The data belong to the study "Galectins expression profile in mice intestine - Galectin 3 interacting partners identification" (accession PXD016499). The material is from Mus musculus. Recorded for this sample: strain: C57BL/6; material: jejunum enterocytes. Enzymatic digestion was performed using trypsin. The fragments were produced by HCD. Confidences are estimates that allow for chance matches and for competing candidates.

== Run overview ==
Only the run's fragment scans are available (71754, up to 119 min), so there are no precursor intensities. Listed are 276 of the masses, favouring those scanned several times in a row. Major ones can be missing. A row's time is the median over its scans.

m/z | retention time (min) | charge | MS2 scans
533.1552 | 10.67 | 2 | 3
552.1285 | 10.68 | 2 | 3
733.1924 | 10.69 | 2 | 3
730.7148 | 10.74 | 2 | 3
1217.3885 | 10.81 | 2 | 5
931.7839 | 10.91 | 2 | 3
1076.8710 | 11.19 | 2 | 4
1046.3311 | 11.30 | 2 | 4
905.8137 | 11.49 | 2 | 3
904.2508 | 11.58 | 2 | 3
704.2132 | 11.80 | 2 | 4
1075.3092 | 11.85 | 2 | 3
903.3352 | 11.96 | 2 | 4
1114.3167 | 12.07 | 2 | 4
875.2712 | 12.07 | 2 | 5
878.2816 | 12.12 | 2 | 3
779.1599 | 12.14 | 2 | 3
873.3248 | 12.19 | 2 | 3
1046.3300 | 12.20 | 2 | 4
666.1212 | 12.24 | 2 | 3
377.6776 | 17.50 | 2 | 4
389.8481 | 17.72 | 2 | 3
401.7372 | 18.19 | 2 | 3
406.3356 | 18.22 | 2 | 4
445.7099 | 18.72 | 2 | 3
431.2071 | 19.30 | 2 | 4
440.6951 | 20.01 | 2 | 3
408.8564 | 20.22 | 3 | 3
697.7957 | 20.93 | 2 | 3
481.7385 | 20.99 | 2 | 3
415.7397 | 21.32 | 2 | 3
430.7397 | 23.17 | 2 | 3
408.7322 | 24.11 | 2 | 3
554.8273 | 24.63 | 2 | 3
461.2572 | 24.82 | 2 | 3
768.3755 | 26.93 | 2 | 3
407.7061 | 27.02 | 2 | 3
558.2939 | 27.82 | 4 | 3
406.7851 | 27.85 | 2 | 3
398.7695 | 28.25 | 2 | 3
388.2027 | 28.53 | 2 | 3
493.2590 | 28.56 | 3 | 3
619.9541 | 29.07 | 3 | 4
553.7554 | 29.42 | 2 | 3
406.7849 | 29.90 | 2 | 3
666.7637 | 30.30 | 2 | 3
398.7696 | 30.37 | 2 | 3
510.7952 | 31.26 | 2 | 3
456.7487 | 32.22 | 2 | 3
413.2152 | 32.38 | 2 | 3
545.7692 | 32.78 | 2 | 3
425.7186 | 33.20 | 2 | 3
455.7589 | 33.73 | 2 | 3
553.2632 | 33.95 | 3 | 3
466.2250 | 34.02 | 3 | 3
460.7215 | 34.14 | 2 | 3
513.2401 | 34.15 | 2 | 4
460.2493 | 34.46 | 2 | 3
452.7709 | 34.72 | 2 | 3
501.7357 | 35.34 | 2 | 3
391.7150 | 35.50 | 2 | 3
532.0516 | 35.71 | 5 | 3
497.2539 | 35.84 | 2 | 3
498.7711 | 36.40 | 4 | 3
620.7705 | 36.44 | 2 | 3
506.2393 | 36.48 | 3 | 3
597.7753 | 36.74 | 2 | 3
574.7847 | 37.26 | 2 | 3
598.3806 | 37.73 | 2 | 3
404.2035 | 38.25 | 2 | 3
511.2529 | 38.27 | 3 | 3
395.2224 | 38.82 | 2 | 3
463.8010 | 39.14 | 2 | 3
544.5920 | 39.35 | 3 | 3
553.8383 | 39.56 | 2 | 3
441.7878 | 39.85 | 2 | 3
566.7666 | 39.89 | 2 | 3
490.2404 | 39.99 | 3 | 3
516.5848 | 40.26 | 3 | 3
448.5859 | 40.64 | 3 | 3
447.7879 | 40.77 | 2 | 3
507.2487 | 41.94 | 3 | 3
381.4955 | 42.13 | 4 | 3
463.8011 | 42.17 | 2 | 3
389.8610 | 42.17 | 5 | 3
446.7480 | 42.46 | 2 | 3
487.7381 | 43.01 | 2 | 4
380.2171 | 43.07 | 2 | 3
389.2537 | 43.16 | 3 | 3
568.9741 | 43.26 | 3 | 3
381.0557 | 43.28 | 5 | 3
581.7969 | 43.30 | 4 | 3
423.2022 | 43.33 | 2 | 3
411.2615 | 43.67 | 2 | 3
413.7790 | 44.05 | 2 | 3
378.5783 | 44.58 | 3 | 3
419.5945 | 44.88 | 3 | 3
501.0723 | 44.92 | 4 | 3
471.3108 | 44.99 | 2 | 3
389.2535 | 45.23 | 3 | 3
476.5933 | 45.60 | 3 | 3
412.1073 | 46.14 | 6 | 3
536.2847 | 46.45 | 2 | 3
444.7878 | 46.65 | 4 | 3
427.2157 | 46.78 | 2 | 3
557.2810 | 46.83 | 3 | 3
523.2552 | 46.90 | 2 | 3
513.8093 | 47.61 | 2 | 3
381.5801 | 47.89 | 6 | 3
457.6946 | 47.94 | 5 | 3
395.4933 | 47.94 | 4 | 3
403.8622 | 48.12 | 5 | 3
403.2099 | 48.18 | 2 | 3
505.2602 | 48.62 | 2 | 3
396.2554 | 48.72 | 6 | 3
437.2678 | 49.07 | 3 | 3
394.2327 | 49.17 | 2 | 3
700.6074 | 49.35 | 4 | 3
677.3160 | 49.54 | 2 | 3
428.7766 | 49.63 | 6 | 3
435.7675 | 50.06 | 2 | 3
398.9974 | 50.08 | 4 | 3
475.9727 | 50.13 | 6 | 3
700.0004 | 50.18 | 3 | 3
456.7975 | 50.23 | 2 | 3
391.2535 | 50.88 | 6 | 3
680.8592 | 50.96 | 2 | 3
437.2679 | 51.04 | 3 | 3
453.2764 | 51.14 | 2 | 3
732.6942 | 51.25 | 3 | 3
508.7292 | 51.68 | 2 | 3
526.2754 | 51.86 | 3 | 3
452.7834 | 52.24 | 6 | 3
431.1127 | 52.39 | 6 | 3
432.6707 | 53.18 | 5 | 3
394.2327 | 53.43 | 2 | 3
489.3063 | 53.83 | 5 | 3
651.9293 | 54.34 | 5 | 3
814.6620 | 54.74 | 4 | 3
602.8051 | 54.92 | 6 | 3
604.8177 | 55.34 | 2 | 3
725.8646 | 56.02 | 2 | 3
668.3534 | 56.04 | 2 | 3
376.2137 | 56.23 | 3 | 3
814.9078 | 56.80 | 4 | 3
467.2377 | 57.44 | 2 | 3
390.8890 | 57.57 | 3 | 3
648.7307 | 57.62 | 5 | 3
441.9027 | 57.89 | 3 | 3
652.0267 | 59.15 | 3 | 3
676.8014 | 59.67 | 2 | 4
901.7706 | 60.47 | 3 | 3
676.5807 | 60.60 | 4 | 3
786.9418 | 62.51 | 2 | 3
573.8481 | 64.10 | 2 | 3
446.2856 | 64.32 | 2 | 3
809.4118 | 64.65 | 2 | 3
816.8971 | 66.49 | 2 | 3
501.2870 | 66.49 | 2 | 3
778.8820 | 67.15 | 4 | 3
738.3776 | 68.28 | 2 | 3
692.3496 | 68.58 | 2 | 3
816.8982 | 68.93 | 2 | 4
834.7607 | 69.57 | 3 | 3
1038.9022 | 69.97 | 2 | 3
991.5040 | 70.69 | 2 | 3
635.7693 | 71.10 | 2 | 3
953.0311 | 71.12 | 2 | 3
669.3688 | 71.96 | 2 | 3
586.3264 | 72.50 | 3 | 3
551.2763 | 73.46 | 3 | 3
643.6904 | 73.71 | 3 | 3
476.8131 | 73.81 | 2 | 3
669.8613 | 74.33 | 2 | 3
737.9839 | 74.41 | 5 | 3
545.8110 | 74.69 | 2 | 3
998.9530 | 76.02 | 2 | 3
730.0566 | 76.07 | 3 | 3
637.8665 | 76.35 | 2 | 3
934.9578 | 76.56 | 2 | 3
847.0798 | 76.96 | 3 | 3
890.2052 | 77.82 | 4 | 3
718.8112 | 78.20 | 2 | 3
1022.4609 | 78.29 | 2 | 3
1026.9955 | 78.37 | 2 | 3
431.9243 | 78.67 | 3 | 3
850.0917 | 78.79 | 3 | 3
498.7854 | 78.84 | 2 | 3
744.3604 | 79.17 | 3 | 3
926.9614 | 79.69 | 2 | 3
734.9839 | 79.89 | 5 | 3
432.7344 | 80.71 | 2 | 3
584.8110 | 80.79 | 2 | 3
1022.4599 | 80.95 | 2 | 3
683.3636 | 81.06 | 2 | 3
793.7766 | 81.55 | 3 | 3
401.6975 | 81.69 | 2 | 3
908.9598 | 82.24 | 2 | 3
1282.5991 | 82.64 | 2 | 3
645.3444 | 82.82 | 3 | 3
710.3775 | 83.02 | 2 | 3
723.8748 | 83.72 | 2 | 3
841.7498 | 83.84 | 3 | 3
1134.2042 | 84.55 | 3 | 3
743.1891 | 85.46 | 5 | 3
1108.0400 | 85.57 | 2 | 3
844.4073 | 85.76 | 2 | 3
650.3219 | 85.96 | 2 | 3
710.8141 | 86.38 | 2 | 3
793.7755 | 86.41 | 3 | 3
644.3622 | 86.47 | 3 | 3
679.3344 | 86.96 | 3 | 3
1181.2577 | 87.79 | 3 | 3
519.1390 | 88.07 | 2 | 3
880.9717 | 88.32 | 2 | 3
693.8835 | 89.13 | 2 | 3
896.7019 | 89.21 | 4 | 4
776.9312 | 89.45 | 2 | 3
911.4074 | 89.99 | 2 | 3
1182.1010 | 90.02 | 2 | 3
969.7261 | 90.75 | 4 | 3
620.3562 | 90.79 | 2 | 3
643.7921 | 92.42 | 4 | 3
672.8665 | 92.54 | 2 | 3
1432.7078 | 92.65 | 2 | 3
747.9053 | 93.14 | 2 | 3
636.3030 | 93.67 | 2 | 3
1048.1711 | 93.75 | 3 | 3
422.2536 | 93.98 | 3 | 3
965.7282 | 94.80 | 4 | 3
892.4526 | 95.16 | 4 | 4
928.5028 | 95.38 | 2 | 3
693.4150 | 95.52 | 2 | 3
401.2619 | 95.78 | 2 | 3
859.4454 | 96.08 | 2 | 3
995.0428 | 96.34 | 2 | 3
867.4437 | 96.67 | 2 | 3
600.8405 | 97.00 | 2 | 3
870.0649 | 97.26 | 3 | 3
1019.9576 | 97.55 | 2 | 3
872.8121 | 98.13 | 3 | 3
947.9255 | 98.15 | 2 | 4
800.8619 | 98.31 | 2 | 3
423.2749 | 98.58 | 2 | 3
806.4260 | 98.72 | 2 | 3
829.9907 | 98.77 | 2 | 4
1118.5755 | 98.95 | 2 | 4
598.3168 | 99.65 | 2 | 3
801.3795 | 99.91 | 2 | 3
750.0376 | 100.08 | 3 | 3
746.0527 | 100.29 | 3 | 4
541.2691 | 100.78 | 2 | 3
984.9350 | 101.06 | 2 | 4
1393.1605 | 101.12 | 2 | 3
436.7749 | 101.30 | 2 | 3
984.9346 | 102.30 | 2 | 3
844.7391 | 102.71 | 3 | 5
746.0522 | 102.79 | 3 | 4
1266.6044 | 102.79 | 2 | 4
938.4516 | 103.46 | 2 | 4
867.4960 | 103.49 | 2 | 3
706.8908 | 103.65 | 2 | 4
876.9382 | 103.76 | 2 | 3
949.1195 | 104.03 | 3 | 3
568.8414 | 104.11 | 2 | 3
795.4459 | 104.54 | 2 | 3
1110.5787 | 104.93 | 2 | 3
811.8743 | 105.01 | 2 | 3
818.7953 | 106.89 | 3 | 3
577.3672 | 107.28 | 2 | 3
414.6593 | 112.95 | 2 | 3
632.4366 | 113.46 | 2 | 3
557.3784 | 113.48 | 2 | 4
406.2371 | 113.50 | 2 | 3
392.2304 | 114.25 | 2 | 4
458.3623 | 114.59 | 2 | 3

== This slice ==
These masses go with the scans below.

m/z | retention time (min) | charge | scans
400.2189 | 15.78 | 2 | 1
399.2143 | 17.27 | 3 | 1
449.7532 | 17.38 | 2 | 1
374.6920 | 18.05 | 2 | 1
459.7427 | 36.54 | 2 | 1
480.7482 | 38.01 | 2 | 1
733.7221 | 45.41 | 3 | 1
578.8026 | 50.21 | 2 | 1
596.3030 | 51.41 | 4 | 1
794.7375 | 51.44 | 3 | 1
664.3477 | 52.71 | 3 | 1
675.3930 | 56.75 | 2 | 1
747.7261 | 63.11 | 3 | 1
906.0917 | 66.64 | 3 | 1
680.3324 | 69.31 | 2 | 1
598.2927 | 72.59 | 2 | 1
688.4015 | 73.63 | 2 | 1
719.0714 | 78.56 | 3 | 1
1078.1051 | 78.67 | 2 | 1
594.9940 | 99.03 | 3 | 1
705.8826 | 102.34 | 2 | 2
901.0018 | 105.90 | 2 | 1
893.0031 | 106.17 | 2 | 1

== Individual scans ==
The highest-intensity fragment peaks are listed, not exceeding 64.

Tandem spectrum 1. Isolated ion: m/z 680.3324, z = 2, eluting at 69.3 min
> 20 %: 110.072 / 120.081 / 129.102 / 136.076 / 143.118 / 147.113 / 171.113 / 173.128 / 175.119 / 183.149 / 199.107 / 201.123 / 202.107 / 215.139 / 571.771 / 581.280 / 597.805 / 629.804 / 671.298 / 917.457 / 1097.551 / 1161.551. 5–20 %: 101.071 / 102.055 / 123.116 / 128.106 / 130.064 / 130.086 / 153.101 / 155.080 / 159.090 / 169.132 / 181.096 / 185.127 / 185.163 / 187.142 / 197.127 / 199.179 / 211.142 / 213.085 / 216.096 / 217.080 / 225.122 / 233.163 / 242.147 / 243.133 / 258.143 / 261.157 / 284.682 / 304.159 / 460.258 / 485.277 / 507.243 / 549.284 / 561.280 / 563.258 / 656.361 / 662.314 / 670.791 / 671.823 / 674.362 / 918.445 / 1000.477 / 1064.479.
Labelled peaks: 175.119 -> y1 +R; 304.159 -> y2 +E; 561.280 -> y4 +AW; 674.362 -> y5 +L; 917.457 -> y7 +GW; 1161.551 -> y9 +PM(ox); 581.280 -> y9^2; 629.804 -> y10^2 +P; 199.107 -> b2 +TP; 1097.551 -> y9-CH4SO; 597.805 -> y10-CH4SO^2; 181.096 -> b2-H2O; 171.113 -> a2; 671.823 -> prec-NH3^2; 102.055 -> Imm-E; 159.090 -> Imm-W
Peptide: TPPM(ox)GWLAWER
Certainty: 99%
Alternative assignments: none close

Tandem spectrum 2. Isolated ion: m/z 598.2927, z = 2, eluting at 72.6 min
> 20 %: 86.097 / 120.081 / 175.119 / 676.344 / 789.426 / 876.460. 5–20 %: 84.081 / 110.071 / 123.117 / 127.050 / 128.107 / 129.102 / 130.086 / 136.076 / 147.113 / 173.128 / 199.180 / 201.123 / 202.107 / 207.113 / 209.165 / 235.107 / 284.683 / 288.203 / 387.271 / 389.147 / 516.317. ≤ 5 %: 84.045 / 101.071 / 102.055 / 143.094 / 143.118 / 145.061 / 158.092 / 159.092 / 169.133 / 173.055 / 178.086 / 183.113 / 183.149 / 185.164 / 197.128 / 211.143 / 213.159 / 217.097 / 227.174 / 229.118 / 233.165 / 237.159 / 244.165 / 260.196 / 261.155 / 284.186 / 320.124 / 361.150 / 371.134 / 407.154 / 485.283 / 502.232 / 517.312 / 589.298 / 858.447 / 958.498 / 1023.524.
Labelled peaks: 175.119 -> y1 +R; 288.203 -> y2 +L; 387.271 -> y3 +V; 516.317 -> y4 +E; 676.344 -> y5 +C(cam); 789.426 -> y6 +L; 876.460 -> y7 +S; 1023.524 -> y8 +F; 173.055 -> b2 +GD; 320.124 -> b3 +F; 407.154 -> b4 +S; 158.092 -> y1-NH3; 858.447 -> y7-H2O; 389.147 -> b4-H2O; 502.232 -> b5-H2O; 145.061 -> a2; 173.128 -> int. SL-CO; 183.113 -> int. SL-H2O; 185.164 -> int. VL-CO; 201.123 -> int. SL; 207.113 -> int. FS-CO; 213.159 -> int. VL; 217.097 -> int. FS-H2O; 229.118 -> int. EV; 235.107 -> int. FS; 361.150 -> int. SLC(cam); 84.045 -> Imm-E-H2O; 86.097 -> Imm-L/I; 102.055 -> Imm-E; 120.081 -> Imm-F
Peptide: GDFSLC(cam)EVLR
Certainty: 99%
Alternative assignments: none close

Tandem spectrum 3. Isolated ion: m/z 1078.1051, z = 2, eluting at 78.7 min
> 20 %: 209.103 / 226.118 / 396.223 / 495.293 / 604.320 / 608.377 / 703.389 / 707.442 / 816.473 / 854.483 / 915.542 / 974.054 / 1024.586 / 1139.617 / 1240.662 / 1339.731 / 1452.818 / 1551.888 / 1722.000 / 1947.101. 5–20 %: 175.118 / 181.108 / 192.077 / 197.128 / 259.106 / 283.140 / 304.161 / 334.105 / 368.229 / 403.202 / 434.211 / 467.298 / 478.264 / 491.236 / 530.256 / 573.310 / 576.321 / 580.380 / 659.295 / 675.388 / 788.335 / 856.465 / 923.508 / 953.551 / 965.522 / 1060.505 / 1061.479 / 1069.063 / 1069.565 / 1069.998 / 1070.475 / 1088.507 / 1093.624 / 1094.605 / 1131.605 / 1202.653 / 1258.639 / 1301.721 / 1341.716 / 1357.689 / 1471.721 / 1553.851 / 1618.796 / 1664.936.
Labelled peaks: 175.118 -> y1 +R; 403.202 -> y4 +GNG; 573.310 -> y6 +GL; 854.483 -> y9 +PAL; 953.551 -> y10 +V; 1024.586 -> y11 +A; 1139.617 -> y12 +D; 1240.662 -> y13 +T; 1339.731 -> y14 +V; 1452.818 -> y15 +L; 1551.888 -> y16 +V; 1722.000 -> y18 +GL; 1947.101 -> y20 +PQ; 974.054 -> y20^2; 209.103 -> b2 +AH; 434.211 -> b4 +PQ; 491.236 -> b5 +G; 604.320 -> b6 +L; 703.389 -> b7 +V; 816.473 -> b8 +L; 915.542 -> b9 +V; 1131.605 -> b11 +TD; 1202.653 -> b12 +A; 1301.721 -> b13 +V; 181.108 -> a2; 576.321 -> a6; 675.388 -> a7; 197.128 -> int. VP; 226.118 -> int. PQ; 283.140 -> int. PQG; 396.223 -> int. PQGL; 495.293 -> int. PQGLV; 608.377 -> int. PQGLVL
Peptide: AHPQGLVLVTDAVPALGLGNGR
Certainty: 99%
Alternative assignments: none close

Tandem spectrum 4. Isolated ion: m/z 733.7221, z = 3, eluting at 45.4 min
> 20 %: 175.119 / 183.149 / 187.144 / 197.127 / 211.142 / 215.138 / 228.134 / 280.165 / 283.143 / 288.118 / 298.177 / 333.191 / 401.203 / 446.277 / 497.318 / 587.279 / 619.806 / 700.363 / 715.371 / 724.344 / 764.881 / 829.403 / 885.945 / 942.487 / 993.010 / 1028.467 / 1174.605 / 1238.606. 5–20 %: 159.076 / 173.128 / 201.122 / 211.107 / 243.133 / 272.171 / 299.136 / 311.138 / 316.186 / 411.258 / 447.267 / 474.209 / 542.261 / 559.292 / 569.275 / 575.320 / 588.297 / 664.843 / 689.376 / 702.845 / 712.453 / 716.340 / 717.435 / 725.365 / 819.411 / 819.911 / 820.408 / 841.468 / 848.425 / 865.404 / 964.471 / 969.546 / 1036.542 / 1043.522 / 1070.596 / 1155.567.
Labelled peaks: 175.119 -> y1 +R; 272.171 -> y2 +P; 497.318 -> y4 +PK; 969.546 -> y8; 1070.596 -> y9 +T; 664.843 -> y11^2 +EE; 700.363 -> y12^2 +A; 764.881 -> y13^2 +E; 829.403 -> y14^2 +E; 885.945 -> y15^2 +I; 942.487 -> y16^2 +I; 993.010 -> y17^2 +T; 215.138 -> b2 +LT; 316.186 -> b3 +T; 197.127 -> b2-H2O; 298.177 -> b3-H2O; 411.258 -> b4-H2O; 187.144 -> a2
Peptide: LTTIIEEAEETQESKPKPR
Certainty: 99%
Alternative assignments: none close

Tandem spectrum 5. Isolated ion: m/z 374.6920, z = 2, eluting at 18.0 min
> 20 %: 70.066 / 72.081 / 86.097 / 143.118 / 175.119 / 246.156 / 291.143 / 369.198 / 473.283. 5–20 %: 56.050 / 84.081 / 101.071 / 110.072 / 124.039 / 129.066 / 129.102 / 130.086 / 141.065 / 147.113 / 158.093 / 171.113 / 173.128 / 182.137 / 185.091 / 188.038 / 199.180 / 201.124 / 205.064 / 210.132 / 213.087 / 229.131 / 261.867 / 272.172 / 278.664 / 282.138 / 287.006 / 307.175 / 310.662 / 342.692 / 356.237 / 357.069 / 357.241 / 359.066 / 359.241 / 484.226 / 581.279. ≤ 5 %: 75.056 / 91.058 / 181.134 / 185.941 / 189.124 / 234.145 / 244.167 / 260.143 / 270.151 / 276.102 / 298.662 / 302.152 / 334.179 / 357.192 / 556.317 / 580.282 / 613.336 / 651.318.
Labelled peaks: 175.119 -> y1 +R; 246.156 -> y2 +A; 359.241 -> y3 +I; 473.283 -> y4 +N; 310.662 -> y5^2 +M(ox); 129.066 -> b2 +AG; 276.102 -> b3 +M(ox); 158.093 -> y1-NH3; 229.131 -> y2-NH3; 556.317 -> y5-CH4SO; 278.664 -> y5-CH4SO^2; 302.152 -> y5-NH3^2; 101.071 -> a2; 342.692 -> prec-CH4SO^2; 86.097 -> Imm-L/I
Peptide: AGM(ox)NIAR
Certainty: 99%
Alternative assignments: none close

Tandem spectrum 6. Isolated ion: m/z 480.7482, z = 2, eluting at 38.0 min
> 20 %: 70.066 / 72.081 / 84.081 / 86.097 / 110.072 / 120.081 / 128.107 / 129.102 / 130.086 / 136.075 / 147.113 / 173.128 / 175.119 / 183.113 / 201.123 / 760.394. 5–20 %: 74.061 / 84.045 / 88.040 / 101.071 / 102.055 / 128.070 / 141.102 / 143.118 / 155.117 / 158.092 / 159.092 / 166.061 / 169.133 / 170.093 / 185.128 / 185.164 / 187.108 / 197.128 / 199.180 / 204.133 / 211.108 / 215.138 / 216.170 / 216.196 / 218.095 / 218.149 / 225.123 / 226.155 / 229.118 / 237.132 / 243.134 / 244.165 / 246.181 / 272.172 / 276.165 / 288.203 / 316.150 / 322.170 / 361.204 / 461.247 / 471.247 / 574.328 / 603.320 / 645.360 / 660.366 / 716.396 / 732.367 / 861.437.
Labelled peaks: 147.113 -> y1 +K; 246.181 -> y2 +V; 361.204 -> y3 +D; 732.367 -> y6 +ELE; 229.118 -> b2 +(ac)-SV; 471.247 -> b4 +EL; 129.102 -> y1-H2O; 130.086 -> y1-NH3; 211.108 -> b2-H2O; 102.055 -> a1; 201.123 -> a2; 72.081 -> Imm-V; 84.045 -> Imm-E-H2O; 84.081 -> Imm-K-NH3; 86.097 -> Imm-L/I; 88.040 -> Imm-D
Peptide: (ac)-SVELEDVK
Certainty: 85%
Alternative assignments: none close

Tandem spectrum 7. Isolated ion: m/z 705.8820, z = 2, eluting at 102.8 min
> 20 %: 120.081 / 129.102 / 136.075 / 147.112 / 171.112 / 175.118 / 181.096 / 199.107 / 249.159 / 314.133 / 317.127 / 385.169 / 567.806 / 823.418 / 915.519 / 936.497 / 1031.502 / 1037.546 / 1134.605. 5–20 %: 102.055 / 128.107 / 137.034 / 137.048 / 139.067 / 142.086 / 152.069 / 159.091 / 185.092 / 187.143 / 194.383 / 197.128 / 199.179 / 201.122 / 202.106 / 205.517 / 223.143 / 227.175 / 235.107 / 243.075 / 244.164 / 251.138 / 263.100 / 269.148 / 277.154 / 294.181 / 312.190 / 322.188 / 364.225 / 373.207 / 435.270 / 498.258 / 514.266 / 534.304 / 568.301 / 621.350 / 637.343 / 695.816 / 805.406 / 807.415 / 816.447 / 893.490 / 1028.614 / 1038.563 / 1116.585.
Labelled peaks: 175.118 -> y1 +R; 322.188 -> y2 +F; 435.270 -> y3 +L; 621.350 -> y4 +W; 823.418 -> y5 +W(ox); 936.497 -> y6 +I; 1037.546 -> y7 +T; 1134.605 -> y8 +P; 567.806 -> y8^2; 277.154 -> b2 +IY; 1116.585 -> y8-H2O; 249.159 -> a2; 171.112 -> int. PT-CO; 181.096 -> int. PT-H2O; 199.107 -> int. PT; 294.181 -> int. PTI-H2O; 312.190 -> int. PTI; 514.266 -> int. PTIW(ox); 120.081 -> Imm-F; 136.075 -> Imm-Y; 159.091 -> Imm-W
Peptide: IYPTIW(ox)WLFR
Certainty: 50%
Alternative assignments: IYPTIWW(ox)LFR (prob. 25%)

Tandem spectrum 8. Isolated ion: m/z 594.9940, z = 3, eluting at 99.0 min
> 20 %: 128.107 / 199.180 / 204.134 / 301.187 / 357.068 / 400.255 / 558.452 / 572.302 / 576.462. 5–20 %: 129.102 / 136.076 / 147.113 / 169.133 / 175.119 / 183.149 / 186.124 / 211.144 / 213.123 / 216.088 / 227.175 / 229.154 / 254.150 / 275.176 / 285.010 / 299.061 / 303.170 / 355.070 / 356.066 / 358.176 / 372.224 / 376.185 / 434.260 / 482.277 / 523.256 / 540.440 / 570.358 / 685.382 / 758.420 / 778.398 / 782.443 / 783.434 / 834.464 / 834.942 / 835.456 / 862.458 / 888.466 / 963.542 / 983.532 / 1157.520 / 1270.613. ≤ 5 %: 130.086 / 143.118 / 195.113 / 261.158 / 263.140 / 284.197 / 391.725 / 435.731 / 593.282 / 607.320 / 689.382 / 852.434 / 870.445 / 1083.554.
Labelled peaks: 147.113 -> y1 +K; 434.260 -> y4 +VST; 963.542 -> y9; 482.277 -> y9^2; 213.123 -> b2 +(+26)-VS; 376.185 -> b3 +Y; 523.256 -> b4 +F; 129.102 -> y1-H2O; 130.086 -> y1-NH3; 195.113 -> b2-H2O; 358.176 -> b3-H2O; 136.076 -> Imm-Y
Peptide: (+26)-VSYFPTVPGVYIVSTK
Certainty: 40%
Alternative assignments: none close

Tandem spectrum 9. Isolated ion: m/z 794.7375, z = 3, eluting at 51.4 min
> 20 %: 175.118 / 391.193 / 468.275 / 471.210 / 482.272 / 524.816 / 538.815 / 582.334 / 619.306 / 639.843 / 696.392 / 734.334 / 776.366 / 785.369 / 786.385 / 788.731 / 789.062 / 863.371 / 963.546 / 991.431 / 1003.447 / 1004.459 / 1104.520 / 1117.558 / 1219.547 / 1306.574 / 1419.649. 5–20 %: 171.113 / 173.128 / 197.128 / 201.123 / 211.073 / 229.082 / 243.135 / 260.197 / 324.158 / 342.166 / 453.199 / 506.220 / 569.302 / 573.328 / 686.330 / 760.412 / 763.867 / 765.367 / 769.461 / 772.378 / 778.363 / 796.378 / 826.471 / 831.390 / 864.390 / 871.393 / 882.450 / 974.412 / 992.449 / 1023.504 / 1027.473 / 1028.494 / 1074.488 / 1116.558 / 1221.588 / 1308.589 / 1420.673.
Labelled peaks: 175.118 -> y1 +R; 391.193 -> y3 +SE; 506.220 -> y4 +D; 619.306 -> y5 +L; 734.334 -> y6 +D; 863.371 -> y7 +E; 991.431 -> y8 +Q; 1104.520 -> y9 +L; 1219.547 -> y10 +D; 1306.574 -> y11 +S; 1419.649 -> y12 +I; 769.461 -> b6; 826.471 -> b7 +G; 963.546 -> b8 +H; 482.272 -> b8^2; 538.815 -> b9^2 +I; 582.334 -> b10^2 +S; 639.843 -> b11^2 +D; 696.392 -> b12^2 +L; 760.412 -> b13^2 +Q; 882.450 -> b15^2 +ED; 974.412 -> y8-NH3; 573.328 -> b10-H2O^2; 788.731 -> prec-H2O^3; 789.062 -> prec-NH3^3; 173.128 -> int. IS-CO; 201.123 -> int. IS; 243.135 -> int. EL
Peptide: KIRELEGHISDLQEDLDSER
Certainty: 99%
Alternative assignments: none close

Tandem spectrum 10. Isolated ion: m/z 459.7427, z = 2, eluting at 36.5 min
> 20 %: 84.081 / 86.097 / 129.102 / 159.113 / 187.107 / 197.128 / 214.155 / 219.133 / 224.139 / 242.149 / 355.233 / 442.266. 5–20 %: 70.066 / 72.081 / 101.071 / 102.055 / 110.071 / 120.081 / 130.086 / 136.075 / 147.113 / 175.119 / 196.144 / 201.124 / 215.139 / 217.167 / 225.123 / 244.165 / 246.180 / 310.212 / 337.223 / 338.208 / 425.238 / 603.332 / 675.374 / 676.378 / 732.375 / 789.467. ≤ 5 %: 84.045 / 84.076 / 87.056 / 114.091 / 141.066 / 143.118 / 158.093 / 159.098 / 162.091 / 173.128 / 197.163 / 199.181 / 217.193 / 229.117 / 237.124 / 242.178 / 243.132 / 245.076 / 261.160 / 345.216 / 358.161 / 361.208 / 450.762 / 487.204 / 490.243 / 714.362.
Compared with scan 6, this peptide measures about 42.01 Da lighter. Shared peaks include scan 6's y1, y2, y3 and y6. Moved by the same mass: that scan's b2 to 187.107.
Labelled peaks: 147.113 -> y1 +K; 246.180 -> y2 +V; 361.208 -> y3 +D; 603.332 -> y5 +LE; 732.375 -> y6 +E; 187.107 -> b2 +SV; 129.102 -> y1-H2O; 130.086 -> y1-NH3; 714.362 -> y6-H2O; 159.113 -> a2; 358.161 -> int. LED; 487.204 -> int. ELED; 72.081 -> Imm-V; 84.045 -> Imm-E-H2O; 84.081 -> Imm-K-NH3; 86.097 -> Imm-L/I; 102.055 -> Imm-E
Peptide: SVELEDVK
Certainty: 99%
Alternative assignments: none close

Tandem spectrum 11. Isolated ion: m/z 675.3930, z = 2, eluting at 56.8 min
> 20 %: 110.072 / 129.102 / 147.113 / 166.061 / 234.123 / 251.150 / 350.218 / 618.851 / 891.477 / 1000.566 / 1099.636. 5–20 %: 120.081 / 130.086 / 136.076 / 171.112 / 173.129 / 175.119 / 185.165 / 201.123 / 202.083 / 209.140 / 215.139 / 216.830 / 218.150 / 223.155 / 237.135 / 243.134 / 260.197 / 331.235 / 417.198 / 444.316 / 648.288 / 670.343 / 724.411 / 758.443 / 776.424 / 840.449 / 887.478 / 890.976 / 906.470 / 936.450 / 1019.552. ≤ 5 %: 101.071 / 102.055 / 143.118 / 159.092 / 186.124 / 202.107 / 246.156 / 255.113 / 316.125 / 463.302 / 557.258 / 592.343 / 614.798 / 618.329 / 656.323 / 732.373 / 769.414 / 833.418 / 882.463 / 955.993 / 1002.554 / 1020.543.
Labelled peaks: 147.113 -> y1 +K; 218.150 -> y2 +A; 331.235 -> y3 +I; 444.316 -> y4 +L; 758.443 -> y7 +AQD; 887.478 -> y8 +E; 1000.566 -> y9 +L; 1099.636 -> y10 +V; 618.851 -> y11^2 +H; 251.150 -> b2 +IH; 350.218 -> b3 +V; 463.302 -> b4 +L; 592.343 -> b5 +E; 906.470 -> b8 +AQD; 1019.552 -> b9 +L; 129.102 -> y1-H2O; 130.086 -> y1-NH3; 201.123 -> y2-NH3; 223.155 -> a2; 209.140 -> int. HV-CO; 215.139 -> int. LE-CO; 237.135 -> int. HV; 243.134 -> int. LE; 101.071 -> Imm-Q; 102.055 -> Imm-E; 110.072 -> Imm-H
Peptide: IHVLEAQDLIAK
Certainty: 99%
Alternative assignments: none close

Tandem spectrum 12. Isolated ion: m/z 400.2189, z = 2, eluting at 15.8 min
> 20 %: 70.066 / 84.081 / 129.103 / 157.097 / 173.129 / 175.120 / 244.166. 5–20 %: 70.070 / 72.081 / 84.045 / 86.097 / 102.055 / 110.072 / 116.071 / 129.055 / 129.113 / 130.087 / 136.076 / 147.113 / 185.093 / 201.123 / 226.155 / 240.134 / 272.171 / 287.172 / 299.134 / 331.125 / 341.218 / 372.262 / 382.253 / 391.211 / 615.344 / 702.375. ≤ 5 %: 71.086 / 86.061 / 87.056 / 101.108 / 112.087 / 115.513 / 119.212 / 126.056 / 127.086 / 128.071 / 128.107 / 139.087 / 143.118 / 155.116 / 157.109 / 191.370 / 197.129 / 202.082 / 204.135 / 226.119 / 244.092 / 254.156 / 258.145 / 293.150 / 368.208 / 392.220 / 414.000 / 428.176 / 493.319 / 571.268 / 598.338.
Labelled peaks: 147.113 -> y1 +K; 244.166 -> y2 +P; 372.262 -> y3 +K; 615.344 -> y5 +NE; 702.375 -> y6 +S; 185.093 -> b2 +PS; 299.134 -> b3 +N; 428.176 -> b4 +E; 129.103 -> y1-H2O; 130.087 -> y1-NH3; 226.155 -> y2-H2O; 157.097 -> a2; 391.211 -> prec-H2O^2; 331.125 -> int. SNE; 70.066 -> Imm-P; 84.045 -> Imm-E-H2O; 84.081 -> Imm-K-NH3; 87.056 -> Imm-N; 101.108 -> Imm-K; 102.055 -> Imm-E
Peptide: PSNEKPK
Certainty: 99%
Alternative assignments: none close

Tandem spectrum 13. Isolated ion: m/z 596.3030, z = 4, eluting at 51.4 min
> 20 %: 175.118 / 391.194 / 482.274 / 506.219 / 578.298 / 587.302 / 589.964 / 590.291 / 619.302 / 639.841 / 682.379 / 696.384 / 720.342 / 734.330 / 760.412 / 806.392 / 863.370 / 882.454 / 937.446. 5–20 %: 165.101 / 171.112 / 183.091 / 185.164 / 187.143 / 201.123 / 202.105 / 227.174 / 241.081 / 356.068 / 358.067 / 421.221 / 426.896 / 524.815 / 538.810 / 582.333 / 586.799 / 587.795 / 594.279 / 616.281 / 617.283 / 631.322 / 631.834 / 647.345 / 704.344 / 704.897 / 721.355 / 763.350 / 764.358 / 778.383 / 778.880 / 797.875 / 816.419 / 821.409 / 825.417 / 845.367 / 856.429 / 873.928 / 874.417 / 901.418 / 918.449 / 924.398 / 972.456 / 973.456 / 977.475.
Same neutral mass as scan 9, at another charge and at about the same time. Shared peaks include that scan's b13^2, b15^2, y1, y3, y4, y5, y6 and y7.
Labelled peaks: 175.118 -> y1 +R; 391.194 -> y3 +SE; 506.219 -> y4 +D; 619.302 -> y5 +L; 734.330 -> y6 +D; 863.370 -> y7 +E; 482.274 -> b8^2; 538.810 -> b9^2 +I; 582.333 -> b10^2 +S; 639.841 -> b11^2 +D; 426.896 -> b11^3; 696.384 -> b12^2 +L; 760.412 -> b13^2 +Q; 882.454 -> b15^2 +ED; 845.367 -> y7-H2O; 631.322 -> b11-NH3^2; 816.419 -> b14-NH3^2; 873.928 -> b15-NH3^2; 201.123 -> int. IS
Peptide: KIRELEGHISDLQEDLDSER
Certainty: 99%
Alternative assignments: none close

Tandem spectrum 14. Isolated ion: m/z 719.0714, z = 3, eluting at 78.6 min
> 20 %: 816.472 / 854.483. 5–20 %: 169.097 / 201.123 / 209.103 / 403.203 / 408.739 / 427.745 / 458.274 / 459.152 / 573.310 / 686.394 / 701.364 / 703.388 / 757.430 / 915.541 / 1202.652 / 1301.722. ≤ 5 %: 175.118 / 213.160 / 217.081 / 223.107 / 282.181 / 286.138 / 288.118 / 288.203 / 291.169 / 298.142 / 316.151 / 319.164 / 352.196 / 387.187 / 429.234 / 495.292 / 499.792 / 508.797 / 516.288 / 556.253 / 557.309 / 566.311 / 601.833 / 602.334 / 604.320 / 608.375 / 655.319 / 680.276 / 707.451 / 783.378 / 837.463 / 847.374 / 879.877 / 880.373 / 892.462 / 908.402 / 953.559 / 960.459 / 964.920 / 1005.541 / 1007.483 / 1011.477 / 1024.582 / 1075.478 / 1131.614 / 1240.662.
Same neutral mass as scan 3, in a different charge state and at about the same time. Shared peaks include that scan's b13, y1, y4, y6, y9, y10, y11 and y13.
Labelled peaks: 175.118 -> y1 +R; 403.203 -> y4 +GNG; 516.288 -> y5 +L; 573.310 -> y6 +G; 686.394 -> y7 +L; 757.430 -> y8 +A; 854.483 -> y9 +P; 427.745 -> y9^2; 953.559 -> y10 +V; 1024.582 -> y11 +A; 1240.662 -> y13 +TD; 209.103 -> b2 +AH; 604.320 -> b6; 703.388 -> b7 +V; 352.196 -> b7^2; 816.472 -> b8 +L; 408.739 -> b8^2; 915.541 -> b9 +V; 458.274 -> b9^2; 508.797 -> b10^2 +T; 1131.614 -> b11 +D; 566.311 -> b11^2; 1202.652 -> b12 +A; 601.833 -> b12^2; 1301.722 -> b13 +V; 837.463 -> y9-NH3; 499.792 -> b10-H2O^2; 557.309 -> b11-H2O^2; 169.097 -> int. PA; 201.123 -> int. VT; 213.160 -> int. LV; 217.081 -> int. TD; 282.181 -> int. PAL; 286.138 -> int. DAV; 288.118 -> int. TDA; 316.151 -> int. VTD; 387.187 -> int. VTDA; 429.234 -> int. LVTD; 495.292 -> int. PQGLV; 608.375 -> int. PQGLVL; 602.334 -> b12^2 M+1
Peptide: AHPQGLVLVTDAVPALGLGNGR
Certainty: 99%
Alternative assignments: none close

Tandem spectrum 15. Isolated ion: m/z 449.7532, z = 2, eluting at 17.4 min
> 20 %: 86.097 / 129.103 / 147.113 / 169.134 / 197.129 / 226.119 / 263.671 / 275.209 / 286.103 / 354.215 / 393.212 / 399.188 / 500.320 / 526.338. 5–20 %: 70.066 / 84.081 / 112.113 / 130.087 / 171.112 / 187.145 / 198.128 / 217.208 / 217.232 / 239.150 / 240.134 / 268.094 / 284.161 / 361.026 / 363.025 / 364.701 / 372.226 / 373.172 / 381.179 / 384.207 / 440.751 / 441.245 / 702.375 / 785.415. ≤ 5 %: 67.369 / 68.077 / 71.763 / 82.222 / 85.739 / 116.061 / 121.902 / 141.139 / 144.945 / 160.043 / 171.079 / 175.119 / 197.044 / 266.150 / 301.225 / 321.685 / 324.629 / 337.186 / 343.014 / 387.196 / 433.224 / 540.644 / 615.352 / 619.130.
Labelled peaks: -
Peptide: unidentified

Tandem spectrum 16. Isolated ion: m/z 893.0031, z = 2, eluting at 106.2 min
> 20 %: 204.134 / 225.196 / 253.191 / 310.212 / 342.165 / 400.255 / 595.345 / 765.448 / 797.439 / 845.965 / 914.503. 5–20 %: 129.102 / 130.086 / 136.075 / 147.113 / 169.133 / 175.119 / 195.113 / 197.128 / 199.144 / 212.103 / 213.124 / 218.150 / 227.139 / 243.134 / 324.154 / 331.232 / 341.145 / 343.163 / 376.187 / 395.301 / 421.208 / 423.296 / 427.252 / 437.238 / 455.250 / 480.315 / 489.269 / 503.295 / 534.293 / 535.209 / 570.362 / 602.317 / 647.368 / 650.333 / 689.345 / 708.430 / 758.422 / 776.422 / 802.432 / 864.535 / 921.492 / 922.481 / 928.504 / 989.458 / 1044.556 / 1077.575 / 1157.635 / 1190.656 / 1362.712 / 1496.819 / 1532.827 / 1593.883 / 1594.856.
Labelled peaks: 147.113 -> y1 +K; 204.134 -> y2 +G; 400.255 -> y4 +PV; 570.362 -> y6 +GI; 758.422 -> y8 +GM; 921.492 -> y9 +Y; 1077.575 -> y11 +GV; 1190.656 -> y12 +L; 1362.712 -> y14 +GD; 1532.827 -> y16 +GL; 253.191 -> b2 +(+26)-IL; 310.212 -> b3 +G; 423.296 -> b4 +L; 480.315 -> b5 +G; 595.345 -> b6 +D; 708.430 -> b7 +L; 765.448 -> b8 +G; 129.102 -> y1-H2O; 130.086 -> y1-NH3; 225.196 -> a2; 395.301 -> a4; 169.133 -> int. PV-CO; 197.128 -> int. PV; 343.163 -> int. GLGD; 136.075 -> Imm-Y
Peptide: (+26)-ILGLGDLGVYGMGIPVGK
Certainty: 90%
Alternative assignments: none close

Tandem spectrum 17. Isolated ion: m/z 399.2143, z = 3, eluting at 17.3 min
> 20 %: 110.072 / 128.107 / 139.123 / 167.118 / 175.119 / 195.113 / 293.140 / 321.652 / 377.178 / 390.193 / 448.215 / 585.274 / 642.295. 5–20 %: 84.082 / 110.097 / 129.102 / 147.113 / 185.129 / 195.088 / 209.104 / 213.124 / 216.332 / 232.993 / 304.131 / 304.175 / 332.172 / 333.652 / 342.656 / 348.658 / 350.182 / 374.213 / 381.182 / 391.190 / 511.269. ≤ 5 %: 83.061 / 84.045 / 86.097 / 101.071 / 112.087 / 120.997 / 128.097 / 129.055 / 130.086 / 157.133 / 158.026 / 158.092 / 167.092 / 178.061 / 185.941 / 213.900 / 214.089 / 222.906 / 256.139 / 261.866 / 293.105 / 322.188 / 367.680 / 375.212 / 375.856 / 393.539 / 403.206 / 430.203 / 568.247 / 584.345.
Labelled peaks: -
Peptide: no confident match

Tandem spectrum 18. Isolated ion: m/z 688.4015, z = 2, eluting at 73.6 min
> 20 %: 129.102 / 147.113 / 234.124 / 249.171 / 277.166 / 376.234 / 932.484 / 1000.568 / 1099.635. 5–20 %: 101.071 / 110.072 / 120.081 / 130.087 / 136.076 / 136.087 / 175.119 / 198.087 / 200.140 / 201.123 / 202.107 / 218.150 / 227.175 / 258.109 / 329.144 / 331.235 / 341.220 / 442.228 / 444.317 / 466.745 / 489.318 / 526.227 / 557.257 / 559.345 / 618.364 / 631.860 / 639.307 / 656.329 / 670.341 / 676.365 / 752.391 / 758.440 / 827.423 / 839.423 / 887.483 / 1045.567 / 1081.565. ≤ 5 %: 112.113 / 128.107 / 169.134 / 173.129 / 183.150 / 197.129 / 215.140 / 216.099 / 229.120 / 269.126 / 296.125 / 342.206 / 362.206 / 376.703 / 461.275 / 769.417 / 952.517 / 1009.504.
Against scan 11, the neutral mass is about 26.02 Da heavier. Shared peaks include scan 11's y1, y2, y3, y4, y7, y8, y9 and y10. Shifted by that mass: scan 11's b2 to 277.166, b3 to 376.234, b4 to 489.318, b5 to 618.364, b8 to 932.484.
Labelled peaks: 147.113 -> y1 +K; 218.150 -> y2 +A; 331.235 -> y3 +I; 444.317 -> y4 +L; 559.345 -> y5 +D; 758.440 -> y7 +AQ; 887.483 -> y8 +E; 1000.568 -> y9 +L; 1099.635 -> y10 +V; 277.166 -> b2 +(+26)-IH; 376.234 -> b3 +V; 489.318 -> b4 +L; 618.364 -> b5 +E; 932.484 -> b8 +AQD; 466.745 -> b8^2; 1045.567 -> b9 +L; 129.102 -> y1-H2O; 130.087 -> y1-NH3; 200.140 -> y2-H2O; 201.123 -> y2-NH3; 112.113 -> a1; 249.171 -> a2; 227.175 -> int. LI; 229.120 -> int. DL; 329.144 -> int. EAQ; 442.228 -> int. LEAQ; 101.071 -> Imm-Q; 110.072 -> Imm-H
Peptide: (+26)-IHVLEAQDLIAK
Certainty: 80%
Alternative assignments: none close

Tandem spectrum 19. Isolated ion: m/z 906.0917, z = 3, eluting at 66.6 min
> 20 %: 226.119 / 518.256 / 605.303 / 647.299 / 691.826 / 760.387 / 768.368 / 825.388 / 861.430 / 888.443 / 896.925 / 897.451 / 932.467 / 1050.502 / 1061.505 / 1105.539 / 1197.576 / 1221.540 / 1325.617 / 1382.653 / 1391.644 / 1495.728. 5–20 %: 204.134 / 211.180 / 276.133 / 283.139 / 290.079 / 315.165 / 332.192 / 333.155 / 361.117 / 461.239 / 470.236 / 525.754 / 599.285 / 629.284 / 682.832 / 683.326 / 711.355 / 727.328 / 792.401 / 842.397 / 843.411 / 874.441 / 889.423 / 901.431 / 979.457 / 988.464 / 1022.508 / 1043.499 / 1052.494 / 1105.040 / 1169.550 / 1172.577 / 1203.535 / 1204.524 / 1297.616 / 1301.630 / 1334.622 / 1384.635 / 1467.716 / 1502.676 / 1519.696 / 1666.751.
Labelled peaks: 204.134 -> y2 +GK; 332.192 -> y3 +Q; 461.239 -> y4 +E; 518.256 -> y5 +G; 647.299 -> y6 +E; 760.387 -> y7 +L; 861.430 -> y8 +T; 932.467 -> y9 +A; 1061.505 -> y10 +E; 1221.540 -> y11 +C(cam); 1334.622 -> y12 +I; 1391.644 -> y13 +G; 1519.696 -> y14 +Q; 605.303 -> b5; 768.368 -> b6 +Y; 825.388 -> b7 +G; 1050.502 -> b9 +PQ; 525.754 -> b9^2; 1197.576 -> b10 +F; 599.285 -> b10^2; 1325.617 -> b11 +Q; 1382.653 -> b12 +G; 691.826 -> b12^2; 1495.728 -> b13 +I; 315.165 -> y3-NH3; 629.284 -> y6-H2O; 1043.499 -> y10-H2O; 1203.535 -> y11-H2O; 1204.524 -> y11-NH3; 1502.676 -> y14-NH3; 1022.508 -> a9; 226.119 -> int. PQ; 276.133 -> int. QF; 283.139 -> int. GPQ; 290.079 -> int. C(cam)E; 333.155 -> int. FQG; 361.117 -> int. C(cam)EA
Peptide: LRGYDYGPQFQGIC(cam)EATLEGEQGK
Certainty: 99%
Alternative assignments: none close

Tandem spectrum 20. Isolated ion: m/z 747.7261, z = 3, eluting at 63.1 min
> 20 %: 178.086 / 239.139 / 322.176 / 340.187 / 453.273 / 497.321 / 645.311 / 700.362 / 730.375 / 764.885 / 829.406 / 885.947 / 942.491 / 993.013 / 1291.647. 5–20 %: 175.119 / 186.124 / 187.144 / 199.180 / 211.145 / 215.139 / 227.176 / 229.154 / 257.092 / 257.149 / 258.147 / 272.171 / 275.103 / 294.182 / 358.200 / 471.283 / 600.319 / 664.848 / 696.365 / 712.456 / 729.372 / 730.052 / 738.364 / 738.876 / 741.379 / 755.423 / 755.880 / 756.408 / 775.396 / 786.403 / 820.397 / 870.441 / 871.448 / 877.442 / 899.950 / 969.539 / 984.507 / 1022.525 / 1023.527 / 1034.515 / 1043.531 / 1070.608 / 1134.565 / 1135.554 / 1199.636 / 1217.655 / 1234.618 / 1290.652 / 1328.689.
Against scan 4, the neutral mass is about 42.01 Da heavier. Recurring here: that scan's y9, y11^2, y12^2, y13^2, y14^2, y15^2, y16^2 and y17^2. Shifted by that mass: scan 4's b2 to 257.149, b3 to 358.200.
Labelled peaks: 175.119 -> y1 +R; 272.171 -> y2 +P; 497.321 -> y4 +PK; 712.456 -> y6 +SK; 969.539 -> y8 +QE; 1070.608 -> y9 +T; 1199.636 -> y10 +E; 600.319 -> y10^2; 1328.689 -> y11 +E; 664.848 -> y11^2; 700.362 -> y12^2 +A; 764.885 -> y13^2 +E; 829.406 -> y14^2 +E; 885.947 -> y15^2 +I; 942.491 -> y16^2 +I; 993.013 -> y17^2 +T; 1043.531 -> y18^2 +T; 257.149 -> b2 +(ac)-LT; 358.200 -> b3 +T; 471.283 -> b4 +I; 755.880 -> y13-H2O^2; 820.397 -> y14-H2O^2; 877.442 -> y15-NH3^2; 984.507 -> y17-NH3^2; 1034.515 -> y18-H2O^2; 239.139 -> b2-H2O; 340.187 -> b3-H2O; 453.273 -> b4-H2O; 229.154 -> a2; 187.144 -> int. TI-CO; 199.180 -> int. II-CO; 215.139 -> int. TI; 227.176 -> int. II
Peptide: (ac)-LTTIIEEAEETQESKPKPR
Certainty: 85%
Alternative assignments: none close

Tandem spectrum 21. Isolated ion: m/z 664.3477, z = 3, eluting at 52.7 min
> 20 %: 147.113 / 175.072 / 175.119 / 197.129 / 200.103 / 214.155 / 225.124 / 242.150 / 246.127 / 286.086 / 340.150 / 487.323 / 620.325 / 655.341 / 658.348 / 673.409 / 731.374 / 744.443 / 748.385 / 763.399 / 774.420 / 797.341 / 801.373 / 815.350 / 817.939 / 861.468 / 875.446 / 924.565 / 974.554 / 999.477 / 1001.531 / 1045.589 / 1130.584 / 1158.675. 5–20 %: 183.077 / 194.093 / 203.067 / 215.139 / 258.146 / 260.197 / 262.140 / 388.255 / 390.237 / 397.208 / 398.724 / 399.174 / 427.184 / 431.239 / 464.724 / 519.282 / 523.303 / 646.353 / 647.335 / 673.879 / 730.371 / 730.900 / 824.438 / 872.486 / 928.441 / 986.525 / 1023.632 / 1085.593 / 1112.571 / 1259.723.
Labelled peaks: 147.113 -> y1 +K; 262.140 -> y2 +D; 390.237 -> y3 +K; 519.282 -> y4 +E; 620.325 -> y5 +T; 748.385 -> y6 +Q; 861.468 -> y7 +L; 431.239 -> y7^2; 974.554 -> y8 +I; 1045.589 -> y9 +A; 523.303 -> y9^2; 1158.675 -> y10 +I; 1259.723 -> y11 +T; 673.879 -> y12^2 +S; 730.900 -> y13^2 +N; 774.420 -> y14^2 +S; 817.939 -> y15^2 +S; 875.446 -> y16^2 +D; 242.150 -> b2 +QL; 730.371 -> y6-H2O; 225.124 -> b2-NH3; 340.150 -> b3-NH3; 427.184 -> b4-NH3; 815.350 -> b8-H2O; 928.441 -> b9-H2O; 999.477 -> b10-H2O; 1112.571 -> b11-H2O; 214.155 -> a2; 658.348 -> prec-H2O^3; 175.072 -> int. SS; 197.129 -> int. TI-H2O; 203.067 -> int. DS; 215.139 -> int. TI; 258.146 -> int. EK
Peptide: QLDSSNSTIAILQTEKDK
Certainty: 99%
Alternative assignments: none close
Probable second peptide in the scan: AQEEQAWVQLK, charge 2, m/z 665.34; its peaks: 200.103 -> b2; 260.197 -> y2; 388.255 -> y3; 487.323 -> y4; 673.409 -> y5; 744.443 -> y6; 1130.584 -> y9

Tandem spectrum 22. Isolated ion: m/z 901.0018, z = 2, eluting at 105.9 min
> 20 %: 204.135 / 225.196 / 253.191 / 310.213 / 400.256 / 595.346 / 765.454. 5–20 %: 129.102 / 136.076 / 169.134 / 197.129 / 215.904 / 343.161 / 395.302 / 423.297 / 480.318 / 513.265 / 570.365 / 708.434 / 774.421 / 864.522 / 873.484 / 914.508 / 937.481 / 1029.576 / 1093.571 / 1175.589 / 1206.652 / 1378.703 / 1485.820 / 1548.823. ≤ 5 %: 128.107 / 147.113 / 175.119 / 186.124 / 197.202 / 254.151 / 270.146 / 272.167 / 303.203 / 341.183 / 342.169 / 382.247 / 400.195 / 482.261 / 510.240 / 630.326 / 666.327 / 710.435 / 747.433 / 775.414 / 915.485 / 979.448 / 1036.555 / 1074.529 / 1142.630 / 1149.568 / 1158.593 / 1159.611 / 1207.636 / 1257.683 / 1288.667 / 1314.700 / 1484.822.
Compared with scan 16, the neutral mass is about 16.00 Da heavier. Recurring here: scan 16's b5, b6, b7, b8, y1, y2, y4 and y6. Shifted by that mass: that scan's y8 to 774.421, y9 to 937.481, y11 to 1093.571, y12 to 1206.652, y14 to 1378.703.
Labelled peaks: 147.113 -> y1 +K; 204.135 -> y2 +G; 303.203 -> y3 +V; 400.256 -> y4 +P; 570.365 -> y6 +GI; 774.421 -> y8 +GM(ox); 937.481 -> y9 +Y; 1036.555 -> y10 +V; 1093.571 -> y11 +G; 1206.652 -> y12 +L; 1378.703 -> y14 +GD; 1548.823 -> y16 +GL; 253.191 -> b2 +(+26)-IL; 310.213 -> b3 +G; 423.297 -> b4 +L; 480.318 -> b5 +G; 595.346 -> b6 +D; 708.434 -> b7 +L; 765.454 -> b8 +G; 864.522 -> b9 +V; 1288.667 -> b13; 129.102 -> y1-H2O; 186.124 -> y2-H2O; 382.247 -> y4-H2O; 873.484 -> y9-CH4SO; 1029.576 -> y11-CH4SO; 1257.683 -> y13-CH4SO; 1314.700 -> y14-CH4SO; 1484.822 -> y16-CH4SO; 747.433 -> b8-H2O; 225.196 -> a2; 395.302 -> a4; 169.134 -> int. PV-CO; 197.129 -> int. PV; 254.151 -> int. PVG; 343.161 -> int. GLGD; 136.076 -> Imm-Y; 1485.820 -> y16-CH4SO M+1
Peptide: (+26)-ILGLGDLGVYGM(ox)GIPVGK
Certainty: 90%
Alternative assignments: none close

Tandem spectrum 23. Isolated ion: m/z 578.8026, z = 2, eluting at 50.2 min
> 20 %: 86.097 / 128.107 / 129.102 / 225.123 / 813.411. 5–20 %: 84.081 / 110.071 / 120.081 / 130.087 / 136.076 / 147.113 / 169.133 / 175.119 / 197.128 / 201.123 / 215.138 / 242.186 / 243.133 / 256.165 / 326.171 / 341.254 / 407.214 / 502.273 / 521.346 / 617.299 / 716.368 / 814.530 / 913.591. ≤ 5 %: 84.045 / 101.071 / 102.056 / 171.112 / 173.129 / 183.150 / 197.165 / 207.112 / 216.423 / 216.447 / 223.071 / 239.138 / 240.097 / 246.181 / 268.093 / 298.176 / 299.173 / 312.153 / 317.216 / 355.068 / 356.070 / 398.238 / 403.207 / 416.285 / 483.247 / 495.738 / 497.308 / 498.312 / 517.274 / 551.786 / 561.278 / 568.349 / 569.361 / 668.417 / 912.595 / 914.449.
Labelled peaks: -
Peptide: no confident match

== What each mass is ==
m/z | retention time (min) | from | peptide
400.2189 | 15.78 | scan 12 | PSNEKPK
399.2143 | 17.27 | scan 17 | unassigned
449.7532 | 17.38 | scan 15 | unassigned
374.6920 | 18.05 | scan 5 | AGM(ox)NIAR
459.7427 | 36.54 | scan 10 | SVELEDVK
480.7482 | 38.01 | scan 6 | (ac)-SVELEDVK
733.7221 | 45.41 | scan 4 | LTTIIEEAEETQESKPKPR
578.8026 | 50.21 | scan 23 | unassigned
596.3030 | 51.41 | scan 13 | KIRELEGHISDLQEDLDSER
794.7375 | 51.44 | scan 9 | KIRELEGHISDLQEDLDSER
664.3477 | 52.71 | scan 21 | QLDSSNSTIAILQTEKDK
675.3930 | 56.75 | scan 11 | IHVLEAQDLIAK
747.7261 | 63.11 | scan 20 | (ac)-LTTIIEEAEETQESKPKPR
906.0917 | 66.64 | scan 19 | LRGYDYGPQFQGIC(cam)EATLEGEQGK
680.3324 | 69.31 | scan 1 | TPPM(ox)GWLAWER
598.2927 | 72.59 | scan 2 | GDFSLC(cam)EVLR
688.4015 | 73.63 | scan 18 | (+26)-IHVLEAQDLIAK (uncertain)
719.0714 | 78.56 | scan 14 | AHPQGLVLVTDAVPALGLGNGR
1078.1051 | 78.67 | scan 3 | AHPQGLVLVTDAVPALGLGNGR
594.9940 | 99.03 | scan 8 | (+26)-VSYFPTVPGVYIVSTK (only a guess)
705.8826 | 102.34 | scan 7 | IYPTIW(ox)WLFR (only a guess)
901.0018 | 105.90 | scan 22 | (+26)-ILGLGDLGVYGM(ox)GIPVGK
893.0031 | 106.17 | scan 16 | (+26)-ILGLGDLGVYGMGIPVGK